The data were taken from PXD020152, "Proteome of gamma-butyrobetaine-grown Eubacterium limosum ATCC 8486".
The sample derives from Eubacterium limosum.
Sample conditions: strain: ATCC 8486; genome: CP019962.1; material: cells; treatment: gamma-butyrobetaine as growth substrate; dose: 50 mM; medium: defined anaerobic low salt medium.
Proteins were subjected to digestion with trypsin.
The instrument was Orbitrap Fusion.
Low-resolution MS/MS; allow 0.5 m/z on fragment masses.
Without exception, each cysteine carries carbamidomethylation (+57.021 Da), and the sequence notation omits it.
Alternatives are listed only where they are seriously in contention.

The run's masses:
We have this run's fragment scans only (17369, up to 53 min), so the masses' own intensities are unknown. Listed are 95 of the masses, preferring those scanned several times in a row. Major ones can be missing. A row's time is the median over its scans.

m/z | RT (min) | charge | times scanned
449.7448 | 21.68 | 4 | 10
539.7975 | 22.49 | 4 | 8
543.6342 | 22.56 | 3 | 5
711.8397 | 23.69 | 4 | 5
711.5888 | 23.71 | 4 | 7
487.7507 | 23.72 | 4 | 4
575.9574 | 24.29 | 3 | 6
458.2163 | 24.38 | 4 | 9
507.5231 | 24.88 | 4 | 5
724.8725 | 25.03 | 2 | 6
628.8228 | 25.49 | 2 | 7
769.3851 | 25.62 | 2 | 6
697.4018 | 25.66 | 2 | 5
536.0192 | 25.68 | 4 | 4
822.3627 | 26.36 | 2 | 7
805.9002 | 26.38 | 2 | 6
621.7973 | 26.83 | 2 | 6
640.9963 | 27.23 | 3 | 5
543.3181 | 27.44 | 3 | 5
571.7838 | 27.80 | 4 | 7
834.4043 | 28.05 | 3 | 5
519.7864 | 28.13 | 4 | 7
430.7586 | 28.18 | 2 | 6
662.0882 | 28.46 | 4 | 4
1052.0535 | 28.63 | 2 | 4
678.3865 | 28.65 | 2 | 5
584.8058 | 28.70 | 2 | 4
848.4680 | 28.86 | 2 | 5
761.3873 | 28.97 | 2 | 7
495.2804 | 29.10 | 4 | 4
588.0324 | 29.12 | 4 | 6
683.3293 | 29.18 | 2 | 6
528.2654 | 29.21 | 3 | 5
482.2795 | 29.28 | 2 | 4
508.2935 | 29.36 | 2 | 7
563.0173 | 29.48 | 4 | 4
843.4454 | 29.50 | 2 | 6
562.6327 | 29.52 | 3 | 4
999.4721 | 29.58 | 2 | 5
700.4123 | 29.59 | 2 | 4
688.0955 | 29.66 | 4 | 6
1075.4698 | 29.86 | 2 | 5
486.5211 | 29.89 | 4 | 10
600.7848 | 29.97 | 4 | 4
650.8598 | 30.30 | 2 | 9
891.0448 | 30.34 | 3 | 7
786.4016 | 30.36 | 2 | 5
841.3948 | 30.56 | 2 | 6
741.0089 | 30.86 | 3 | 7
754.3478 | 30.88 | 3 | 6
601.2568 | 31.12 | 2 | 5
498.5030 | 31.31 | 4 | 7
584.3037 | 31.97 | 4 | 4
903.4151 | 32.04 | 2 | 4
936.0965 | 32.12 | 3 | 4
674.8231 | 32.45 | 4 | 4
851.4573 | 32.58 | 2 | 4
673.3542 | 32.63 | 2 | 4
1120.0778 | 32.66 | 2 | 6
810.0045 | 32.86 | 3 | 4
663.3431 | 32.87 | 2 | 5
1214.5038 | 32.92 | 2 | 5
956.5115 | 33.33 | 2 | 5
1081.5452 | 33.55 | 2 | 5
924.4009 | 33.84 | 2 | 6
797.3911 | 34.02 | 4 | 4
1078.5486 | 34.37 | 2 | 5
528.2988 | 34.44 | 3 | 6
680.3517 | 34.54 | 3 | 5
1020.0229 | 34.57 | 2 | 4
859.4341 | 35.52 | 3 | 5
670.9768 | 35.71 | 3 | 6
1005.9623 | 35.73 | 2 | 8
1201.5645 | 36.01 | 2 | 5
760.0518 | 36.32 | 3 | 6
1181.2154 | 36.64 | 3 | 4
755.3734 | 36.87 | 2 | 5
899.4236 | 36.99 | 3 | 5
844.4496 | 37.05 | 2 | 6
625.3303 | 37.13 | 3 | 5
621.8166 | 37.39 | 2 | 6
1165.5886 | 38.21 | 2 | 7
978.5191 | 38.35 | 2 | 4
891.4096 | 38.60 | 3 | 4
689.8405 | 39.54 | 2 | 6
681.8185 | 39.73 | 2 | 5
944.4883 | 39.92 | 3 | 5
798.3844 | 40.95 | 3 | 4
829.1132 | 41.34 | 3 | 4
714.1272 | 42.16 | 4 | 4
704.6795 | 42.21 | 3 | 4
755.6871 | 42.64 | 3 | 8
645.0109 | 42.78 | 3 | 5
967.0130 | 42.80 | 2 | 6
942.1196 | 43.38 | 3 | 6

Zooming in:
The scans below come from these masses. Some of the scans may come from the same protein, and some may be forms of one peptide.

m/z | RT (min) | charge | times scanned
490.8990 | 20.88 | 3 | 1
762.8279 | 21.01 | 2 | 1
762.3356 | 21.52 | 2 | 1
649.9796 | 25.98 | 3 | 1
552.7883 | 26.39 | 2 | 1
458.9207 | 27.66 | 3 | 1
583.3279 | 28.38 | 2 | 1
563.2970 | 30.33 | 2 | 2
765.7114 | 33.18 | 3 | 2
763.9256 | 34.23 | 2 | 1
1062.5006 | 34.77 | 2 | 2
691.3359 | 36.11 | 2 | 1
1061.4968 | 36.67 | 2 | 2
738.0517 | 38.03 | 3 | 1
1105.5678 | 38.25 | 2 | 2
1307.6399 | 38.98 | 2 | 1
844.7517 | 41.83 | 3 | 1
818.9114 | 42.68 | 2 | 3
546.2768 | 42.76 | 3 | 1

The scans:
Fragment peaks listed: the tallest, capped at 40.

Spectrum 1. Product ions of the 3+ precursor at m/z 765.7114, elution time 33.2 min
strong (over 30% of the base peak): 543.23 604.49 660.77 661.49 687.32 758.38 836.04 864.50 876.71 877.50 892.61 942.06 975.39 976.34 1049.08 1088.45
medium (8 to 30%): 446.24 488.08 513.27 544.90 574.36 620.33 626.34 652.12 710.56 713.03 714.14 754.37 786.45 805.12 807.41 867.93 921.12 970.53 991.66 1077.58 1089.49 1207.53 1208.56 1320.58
Fragment ions: none
First choice: none found

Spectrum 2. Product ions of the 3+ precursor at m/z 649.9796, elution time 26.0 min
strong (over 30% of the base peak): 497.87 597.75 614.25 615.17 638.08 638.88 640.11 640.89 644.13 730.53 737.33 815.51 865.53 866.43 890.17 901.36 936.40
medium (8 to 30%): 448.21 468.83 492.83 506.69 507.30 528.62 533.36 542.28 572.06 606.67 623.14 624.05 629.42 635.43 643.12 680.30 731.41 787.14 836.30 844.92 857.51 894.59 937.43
Fragment ions:
* 448.21 = b9-H2O++
* 468.83 = y8++
* 506.69 = b10++
* 533.36 = b11-H2O++
* 542.28 = b11++ or b6-H2O
* 606.67 = b12++
* 644.13 = p-H2O+++
* 680.30 = y5
* 730.53 = y13++
* 737.33 = y6
* 787.14 = y14++
* 815.51 = y15++
* 844.92 = b16++
* 865.53 = y7
* 866.43 = y16++
* 894.59 = y17++
* 901.36 = b17++
* 936.40 = y8
* 937.43 = y8 isotope
First choice: CGTGLASHEVAQGYQEIK, confident
Source protein: Isoleucine--tRNA ligase (ileS, A0AAC9W1N0)

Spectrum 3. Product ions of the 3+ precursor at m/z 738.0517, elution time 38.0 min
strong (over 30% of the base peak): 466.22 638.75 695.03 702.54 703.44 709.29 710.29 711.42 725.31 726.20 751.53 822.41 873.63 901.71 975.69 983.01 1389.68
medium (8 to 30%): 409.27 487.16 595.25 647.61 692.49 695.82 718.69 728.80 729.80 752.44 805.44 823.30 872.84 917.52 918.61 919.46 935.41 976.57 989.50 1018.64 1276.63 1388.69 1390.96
Fragment ions:
* 409.27 = y3
* 466.22 = y4
* 595.25 = y5
* 647.61 = y11++
* 695.03 = b12++
* 709.29 = y6
* 710.29 = y6 isotope
* 751.53 = b13++
* 822.41 = y7
* 823.30 = y7 isotope
* 872.84 = b15++
* 901.71 = b16++
* 917.52 = b8
* 935.41 = y8
* 975.69 = y17++
* 983.01 = b17++
* 1018.64 = b18++
* 1388.69 = b12
First choice: FIILDTTLNEDLINEGYAR as its M+2 isotope, confident
Source protein: Isoleucine--tRNA ligase (ileS, A0AAC9W1N0)

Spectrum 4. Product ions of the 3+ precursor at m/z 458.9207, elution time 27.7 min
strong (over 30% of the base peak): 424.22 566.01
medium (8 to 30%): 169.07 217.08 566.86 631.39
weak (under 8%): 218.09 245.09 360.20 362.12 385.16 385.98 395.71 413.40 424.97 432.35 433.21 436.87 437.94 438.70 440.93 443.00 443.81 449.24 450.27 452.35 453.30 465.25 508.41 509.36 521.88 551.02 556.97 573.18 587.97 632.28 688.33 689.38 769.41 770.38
Fragment ions:
* 217.08 = a2
* 245.09 = b2
* 360.20 = b3
* 385.16 = y7++
* 508.41 = y9++
* 566.01 = y10++
* 631.39 = y11++
* 769.41 = y7
* 770.38 = y7 isotope
First choice: LMDFVPVSPNKK, fairly confident
Source protein: Isoleucine--tRNA ligase (ileS, A0AAC9W1N0)

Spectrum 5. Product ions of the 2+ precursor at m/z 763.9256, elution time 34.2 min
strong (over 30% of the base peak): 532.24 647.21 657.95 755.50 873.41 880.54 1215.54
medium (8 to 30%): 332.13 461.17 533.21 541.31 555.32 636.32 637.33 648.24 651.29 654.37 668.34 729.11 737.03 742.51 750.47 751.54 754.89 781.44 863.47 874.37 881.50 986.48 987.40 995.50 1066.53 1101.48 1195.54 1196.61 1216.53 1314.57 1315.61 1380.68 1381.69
Fragment ions:
* 332.13 = y3
* 461.17 = y4
* 532.24 = y5
* 533.21 = y5 isotope
* 541.31 = b5
* 636.32 = b6-H2O
* 637.33 = b6-NH3
* 647.21 = y6
* 648.24 = y6 isotope
* 654.37 = b6
* 657.95 = y12++
* 750.47 = b7-NH3
* 751.54 = b7-NH3 isotope
* 754.89 = p-H2O++
* 863.47 = b8-NH3
* 873.41 = y8
* 874.37 = y8 isotope
* 880.54 = b8
* 881.50 = b8 isotope
* 986.48 = y9
* 987.40 = y9 isotope
* 995.50 = b9
* 1066.53 = b10
* 1101.48 = y10
* 1195.54 = b11
* 1196.61 = b11 isotope
* 1215.54 = y11
* 1216.53 = y11 isotope
* 1314.57 = y12
* 1315.61 = y12 isotope
* 1380.68 = b13
* 1381.69 = b13 isotope
First choice: VLVNDLILDAEGQK, confident
Source protein: Isoleucine--tRNA ligase (ileS, A0AAC9W1N0)

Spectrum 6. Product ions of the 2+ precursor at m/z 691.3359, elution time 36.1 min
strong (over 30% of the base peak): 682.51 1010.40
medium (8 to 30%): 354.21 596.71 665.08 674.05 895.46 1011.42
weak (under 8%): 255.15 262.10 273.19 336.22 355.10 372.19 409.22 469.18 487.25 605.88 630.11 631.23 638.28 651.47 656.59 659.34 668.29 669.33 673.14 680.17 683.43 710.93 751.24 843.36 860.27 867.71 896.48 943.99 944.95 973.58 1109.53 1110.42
Fragment ions:
* 255.15 = b3-H2O
* 262.10 = y2
* 273.19 = b3
* 354.21 = b4-H2O
* 372.19 = b4
* 409.22 = y3
* 469.18 = b5-H2O
* 487.25 = b5
* 596.71 = y10-H2O++
* 605.88 = y10++
* 651.47 = y5
* 682.51 = p-H2O++
* 843.36 = b8-NH3
* 860.27 = b8
* 895.46 = y7
* 896.48 = y7 isotope
* 973.58 = b9
* 1010.40 = y8
* 1011.42 = y8 isotope
* 1109.53 = y9
* 1110.42 = y9 isotope
First choice: GNTVDPFELFDK, confident
Source protein: Isoleucine--tRNA ligase (ileS, A0AAC9W1N0)

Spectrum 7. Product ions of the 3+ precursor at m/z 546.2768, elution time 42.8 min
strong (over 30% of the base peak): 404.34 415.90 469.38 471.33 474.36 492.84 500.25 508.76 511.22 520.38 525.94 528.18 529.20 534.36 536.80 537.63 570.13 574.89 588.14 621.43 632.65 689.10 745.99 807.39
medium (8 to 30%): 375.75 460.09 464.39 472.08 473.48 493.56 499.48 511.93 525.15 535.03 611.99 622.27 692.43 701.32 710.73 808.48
Fragment ions:
* 404.34 = y7++
* 415.90 = b7++
* 464.39 = b8-H2O++
* 473.48 = b8++
* 474.36 = y4
* 508.76 = b9++
* 525.15 = y9++
* 574.89 = y10++
* 588.14 = b5
* 621.43 = y5
* 622.27 = y5 isotope
* 632.65 = y11++
* 689.10 = y12++ or b12++
* 692.43 = y6
* 701.32 = b6
* 745.99 = b13++
* 807.39 = y7
* 808.48 = y7 isotope
First choice: EMLDVLEDAFDVLK, confident
Source protein: Uncharacterized protein (B2M23_07320, A0AAC9QTN0)

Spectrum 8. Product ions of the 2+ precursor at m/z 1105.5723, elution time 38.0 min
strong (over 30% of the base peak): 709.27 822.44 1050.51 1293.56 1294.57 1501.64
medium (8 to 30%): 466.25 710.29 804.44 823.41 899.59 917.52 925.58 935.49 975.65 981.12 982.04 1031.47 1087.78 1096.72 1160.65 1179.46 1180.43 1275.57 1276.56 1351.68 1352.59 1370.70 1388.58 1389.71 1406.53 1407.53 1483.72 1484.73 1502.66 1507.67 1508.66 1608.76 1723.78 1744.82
Fragment ions:
* 466.25 = y4
* 709.27 = y6
* 710.29 = y6 isotope
* 804.44 = b7
* 822.44 = y7
* 823.41 = y7 isotope
* 899.59 = b8-H2O
* 917.52 = b8
* 935.49 = y8
* 975.65 = y17++
* 1031.47 = b9
* 1050.51 = y9
* 1096.72 = p-H2O++
* 1160.65 = b10
* 1179.46 = y10
* 1275.57 = b11
* 1276.56 = y11-NH3
* 1293.56 = y11
* 1294.57 = y11 isotope
* 1370.70 = b12-H2O
* 1388.58 = b12 or y12-H2O
* 1406.53 = y12
* 1407.53 = y12 isotope
* 1483.72 = b13-H2O
* 1501.64 = b13
* 1502.66 = b13 isotope
* 1507.67 = y13
* 1508.66 = y13 isotope
* 1608.76 = y14
* 1723.78 = y15
* 1744.82 = b15
First choice: FIILDTTLNEDLINEGYAR, confident
Source protein: Isoleucine--tRNA ligase (ileS, A0AAC9W1N0)

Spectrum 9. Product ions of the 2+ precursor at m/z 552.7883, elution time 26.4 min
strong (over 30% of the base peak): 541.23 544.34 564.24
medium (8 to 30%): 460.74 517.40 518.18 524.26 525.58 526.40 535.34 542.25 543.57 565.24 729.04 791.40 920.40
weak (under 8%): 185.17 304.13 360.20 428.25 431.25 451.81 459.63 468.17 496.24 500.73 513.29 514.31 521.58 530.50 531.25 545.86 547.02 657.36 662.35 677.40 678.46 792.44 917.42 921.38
Fragment ions:
* 185.17 = b2
* 304.13 = y2
* 428.25 = b4
* 460.74 = y7++
* 513.29 = a5
* 517.40 = y8++
* 524.26 = b5-NH3
* 541.23 = b5
* 542.25 = b5 isotope
* 543.57 = p-H2O++
* 564.24 = y4
* 565.24 = y4 isotope
* 677.40 = y5
* 678.46 = y5 isotope
* 791.40 = y6
* 792.44 = y6 isotope
* 920.40 = y7
* 921.38 = y7 isotope
First choice: ALENIPYER, confident
Source protein: Isoleucine--tRNA ligase (ileS, A0AAC9W1N0)

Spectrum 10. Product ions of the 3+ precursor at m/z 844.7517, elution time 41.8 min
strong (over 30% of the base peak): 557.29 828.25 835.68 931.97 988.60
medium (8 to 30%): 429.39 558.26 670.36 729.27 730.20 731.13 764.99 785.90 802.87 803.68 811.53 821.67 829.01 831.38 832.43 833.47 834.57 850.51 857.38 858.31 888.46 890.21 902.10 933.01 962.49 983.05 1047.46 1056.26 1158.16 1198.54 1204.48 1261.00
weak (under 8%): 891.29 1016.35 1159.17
Fragment ions:
* 557.29 = y5
* 558.26 = y5 isotope
* 670.36 = y6
* 729.27 = b12++
* 730.20 = b6
* 731.13 = b6 isotope
* 785.90 = b13++
* 833.47 = y7
* 850.51 = b14++
* 902.10 = y15++
* 931.97 = b15++
* 962.49 = y8
* 988.60 = b16++
* 1016.35 = y17++
* 1158.16 = b19++
First choice: ICEVLDCPIDELLEYLPNQAK, fairly confident
Source protein: Transcriptional regulator (B2M23_05450, A0AAC9W2D8)

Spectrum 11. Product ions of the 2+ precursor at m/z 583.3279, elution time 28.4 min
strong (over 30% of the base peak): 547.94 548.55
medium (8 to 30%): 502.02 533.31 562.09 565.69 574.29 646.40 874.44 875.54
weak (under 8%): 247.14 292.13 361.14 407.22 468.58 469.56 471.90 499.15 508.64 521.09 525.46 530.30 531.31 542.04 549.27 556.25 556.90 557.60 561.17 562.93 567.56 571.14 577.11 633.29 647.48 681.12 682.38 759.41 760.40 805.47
Fragment ions:
* 292.13 = b2
* 361.14 = y3
* 407.22 = b3
* 502.02 = y9++
* 533.31 = y5
* 574.29 = p-H2O++
* 633.29 = b5
* 646.40 = y6
* 647.48 = y6 isotope
* 759.41 = y7
* 805.47 = b7
* 874.44 = y8
* 875.54 = y8 isotope
First choice: YKDILGDLTK, confident
Source protein: Isoleucine--tRNA ligase (ileS, A0AAC9W1N0)

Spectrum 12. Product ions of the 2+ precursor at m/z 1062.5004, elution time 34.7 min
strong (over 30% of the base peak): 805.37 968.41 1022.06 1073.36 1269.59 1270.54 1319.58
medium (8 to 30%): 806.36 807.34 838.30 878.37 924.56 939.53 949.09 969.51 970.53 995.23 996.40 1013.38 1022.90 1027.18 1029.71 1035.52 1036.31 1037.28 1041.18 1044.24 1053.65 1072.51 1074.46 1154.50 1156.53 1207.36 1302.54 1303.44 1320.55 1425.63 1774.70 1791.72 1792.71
Fragment ions:
* 805.37 = y7
* 806.36 = y7 isotope
* 838.30 = b8-NH3
* 968.41 = y8
* 969.51 = y8 isotope
* 970.53 = b9
* 1053.65 = p-H2O++
* 1154.50 = y9
* 1156.53 = b10
* 1269.59 = y10
* 1270.54 = y10 isotope
* 1302.54 = b11-NH3
* 1303.44 = b11-NH3 isotope
* 1319.58 = b11
* 1320.55 = b11 isotope
* 1425.63 = y12
* 1774.70 = b15-NH3
* 1791.72 = b15
* 1792.71 = b15 isotope
First choice: LIENNDGVDWYPEFVGEK, fairly confident
Source protein: Isoleucine--tRNA ligase (ileS, A0AAC9W1N0)

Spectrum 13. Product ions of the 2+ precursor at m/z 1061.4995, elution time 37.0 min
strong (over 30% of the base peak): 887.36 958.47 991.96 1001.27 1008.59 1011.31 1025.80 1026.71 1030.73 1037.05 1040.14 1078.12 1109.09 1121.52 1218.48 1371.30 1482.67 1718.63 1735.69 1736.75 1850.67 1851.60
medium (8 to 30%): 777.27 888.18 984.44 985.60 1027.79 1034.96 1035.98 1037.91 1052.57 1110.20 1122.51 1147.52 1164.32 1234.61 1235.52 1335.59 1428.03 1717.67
Fragment ions:
* 887.36 = y8
* 958.47 = y9
* 984.44 = b8-NH3
* 1001.27 = b8
* 1052.57 = p-H2O++
* 1121.52 = y10
* 1122.51 = y10 isotope
* 1147.52 = b9-NH3
* 1164.32 = b9
* 1234.61 = y11
* 1235.52 = b10
* 1335.59 = y12
* 1482.67 = y13
* 1717.67 = b15-H2O
* 1735.69 = b15
* 1736.75 = b15 isotope
* 1850.67 = b16
* 1851.60 = b16 isotope
First choice: NTYNFFTLYANTDGIDPR, fairly confident
Source protein: Isoleucine--tRNA ligase (ileS, A0AAC9W1N0)

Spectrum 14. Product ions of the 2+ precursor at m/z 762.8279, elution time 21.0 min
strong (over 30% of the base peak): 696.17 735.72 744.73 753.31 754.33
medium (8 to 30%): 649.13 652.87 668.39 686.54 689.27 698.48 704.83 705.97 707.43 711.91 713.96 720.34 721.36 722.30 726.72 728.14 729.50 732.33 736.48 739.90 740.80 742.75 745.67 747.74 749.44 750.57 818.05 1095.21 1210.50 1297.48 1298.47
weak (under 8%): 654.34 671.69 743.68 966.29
Fragment ions:
* 689.27 = y6-H2O
* 705.97 = y12++
* 707.43 = y6
* 966.29 = y8
* 1095.21 = y9
* 1210.50 = y10
* 1297.48 = y11
First choice: NLSN[Deamidated]ECVSETENK, confident
Source protein: Isoleucine--tRNA ligase (ileS, A0AAC9W1N0)

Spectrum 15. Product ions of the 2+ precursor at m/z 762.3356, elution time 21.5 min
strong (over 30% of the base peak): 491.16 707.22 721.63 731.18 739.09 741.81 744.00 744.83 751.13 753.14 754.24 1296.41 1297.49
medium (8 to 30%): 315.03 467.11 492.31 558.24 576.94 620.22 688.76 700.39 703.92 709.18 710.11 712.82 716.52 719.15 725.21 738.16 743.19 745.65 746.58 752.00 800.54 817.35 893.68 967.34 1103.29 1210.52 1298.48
Fragment ions:
* 315.03 = b3
* 491.16 = y4
* 492.31 = y4 isotope
* 558.24 = b5
* 620.22 = y5
* 707.22 = y6
* 753.14 = p-H2O++
* 754.24 = p-NH3++
* 817.35 = b7
* 1296.41 = y11
* 1297.49 = y11 isotope
First choice: NLSNECVSETENK, confident
Source protein: Isoleucine--tRNA ligase (ileS, A0AAC9W1N0)

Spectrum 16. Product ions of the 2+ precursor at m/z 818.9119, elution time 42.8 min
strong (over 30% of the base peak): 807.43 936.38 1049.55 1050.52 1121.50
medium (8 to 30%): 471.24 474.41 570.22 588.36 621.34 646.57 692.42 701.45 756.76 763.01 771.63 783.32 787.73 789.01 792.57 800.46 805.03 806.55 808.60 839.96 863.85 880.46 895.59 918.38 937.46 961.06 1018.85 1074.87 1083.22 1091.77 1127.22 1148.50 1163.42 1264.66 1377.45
Same neutral mass as scan 7, at another charge and at about the same time. Shared peaks include that scan's b5, b6, y4, y5, y6 and y7.
Fragment ions:
* 471.24 = b4-H2O
* 474.41 = y4
* 570.22 = b5-H2O
* 588.36 = b5
* 621.34 = y5
* 692.42 = y6
* 701.45 = b6
* 807.43 = y7
* 808.60 = y7 isotope
* 918.38 = y8-H2O
* 936.38 = y8
* 937.46 = y8 isotope
* 1049.55 = y9
* 1050.52 = y9 isotope
* 1148.50 = y10
* 1163.42 = b10
* 1377.45 = b12
First choice: EMLDVLEDAFDVLK, confident
Source protein: Uncharacterized protein (B2M23_07320, A0AAC9QTN0)

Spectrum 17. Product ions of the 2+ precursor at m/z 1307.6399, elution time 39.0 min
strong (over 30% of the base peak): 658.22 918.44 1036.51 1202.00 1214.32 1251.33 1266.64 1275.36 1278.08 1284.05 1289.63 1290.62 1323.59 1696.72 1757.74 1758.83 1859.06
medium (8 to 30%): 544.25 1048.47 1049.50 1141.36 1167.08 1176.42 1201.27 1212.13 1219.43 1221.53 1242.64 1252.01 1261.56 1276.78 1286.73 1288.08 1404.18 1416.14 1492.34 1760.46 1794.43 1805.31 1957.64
Fragment ions: none
First choice: unknown

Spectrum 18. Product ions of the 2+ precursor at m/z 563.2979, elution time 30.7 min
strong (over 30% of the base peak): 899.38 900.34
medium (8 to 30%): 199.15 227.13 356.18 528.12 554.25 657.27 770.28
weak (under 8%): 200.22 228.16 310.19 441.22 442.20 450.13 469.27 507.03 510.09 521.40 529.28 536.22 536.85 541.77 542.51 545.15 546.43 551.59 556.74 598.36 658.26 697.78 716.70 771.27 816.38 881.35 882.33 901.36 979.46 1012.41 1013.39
Fragment ions:
* 199.15 = a2
* 227.13 = b2
* 310.19 = y2
* 356.18 = b3
* 441.22 = y3
* 442.20 = y3 isotope
* 450.13 = y7++
* 469.27 = b4
* 528.12 = y4
* 529.28 = y4 isotope
* 554.25 = p-H2O++
* 598.36 = b5
* 657.27 = y5
* 658.26 = y5 isotope
* 770.28 = y6
* 771.27 = y6 isotope
* 816.38 = b7
* 881.35 = y7-H2O
* 899.38 = y7
* 900.34 = y7 isotope
* 979.46 = b8
* 1012.41 = y8
* 1013.39 = y8 isotope
First choice: LLEIESMYK, confident
Source protein: Uncharacterized protein (B2M23_07320, A0AAC9QTN0)

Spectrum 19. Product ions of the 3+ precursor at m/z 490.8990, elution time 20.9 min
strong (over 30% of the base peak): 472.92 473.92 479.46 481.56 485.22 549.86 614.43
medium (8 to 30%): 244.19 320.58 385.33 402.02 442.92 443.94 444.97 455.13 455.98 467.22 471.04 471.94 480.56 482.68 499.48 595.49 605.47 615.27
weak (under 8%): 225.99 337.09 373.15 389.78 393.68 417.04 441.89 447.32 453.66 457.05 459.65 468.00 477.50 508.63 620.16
Fragment ions:
* 225.99 = b2-H2O
* 244.19 = b2
* 320.58 = y6++
* 373.15 = b3
* 385.33 = y7++
* 442.92 = y8++
* 444.97 = b8++
* 485.22 = p-H2O+++
* 499.48 = y9++
* 549.86 = y10++
* 605.47 = y11-H2O++
* 614.43 = y11++
First choice: DQETIDEGHTAVR, confident
Source protein: Low specificity L-threonine aldolase (PTZ04_08315, A0ABT5UPB2)

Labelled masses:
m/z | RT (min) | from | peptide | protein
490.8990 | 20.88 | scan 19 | DQETIDEGHTAVR | Low specificity L-threonine aldolase (A0ABT5UPB2)
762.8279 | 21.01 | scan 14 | NLSN[Deamidated]ECVSETENK | ileS
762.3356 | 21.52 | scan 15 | NLSNECVSETENK | ileS
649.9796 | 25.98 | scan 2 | CGTGLASHEVAQGYQEIK | ileS
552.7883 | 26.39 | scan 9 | ALENIPYER | ileS
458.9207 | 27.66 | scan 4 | LMDFVPVSPNKK | ileS
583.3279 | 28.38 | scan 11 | YKDILGDLTK | ileS
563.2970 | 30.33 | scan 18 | LLEIESMYK | Uncharacterized protein (A0AAC9QTN0)
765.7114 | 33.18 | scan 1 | unlabelled | -
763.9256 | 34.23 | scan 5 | VLVNDLILDAEGQK | ileS
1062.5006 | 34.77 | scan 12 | LIENNDGVDWYPEFVGEK | ileS
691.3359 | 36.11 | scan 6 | GNTVDPFELFDK | ileS
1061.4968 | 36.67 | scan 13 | NTYNFFTLYANTDGIDPR | ileS
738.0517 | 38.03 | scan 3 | FIILDTTLNEDLINEGYAR as its M+2 isotope | ileS
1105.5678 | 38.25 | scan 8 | FIILDTTLNEDLINEGYAR | ileS
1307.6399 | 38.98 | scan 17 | unlabelled | -
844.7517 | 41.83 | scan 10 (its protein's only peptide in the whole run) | ICEVLDCPIDELLEYLPNQAK | Transcriptional regulator (A0AAC9W2D8) (rests on one peptide)
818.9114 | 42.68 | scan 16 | EMLDVLEDAFDVLK | Uncharacterized protein (A0AAC9QTN0)
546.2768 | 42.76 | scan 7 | EMLDVLEDAFDVLK | Uncharacterized protein (A0AAC9QTN0)

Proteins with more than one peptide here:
- Scans 2, 3, 4, 5, 6, 8, 9, 11, 12, 13, 14 and 15: 10 peptides of Isoleucine--tRNA ligase (ileS, A0AAC9W1N0). These scans cover residues 6-18, 186-203, 279-299, 417-434, 583-596, 602-613, 653-670, 836-845 and 945-963 of its 1039 residues.
- Scans 7, 16 and 18: 2 peptides of Uncharacterized protein (B2M23_07320, A0AAC9QTN0). These scans cover residues 111-124 and 144-152 of its 188 residues.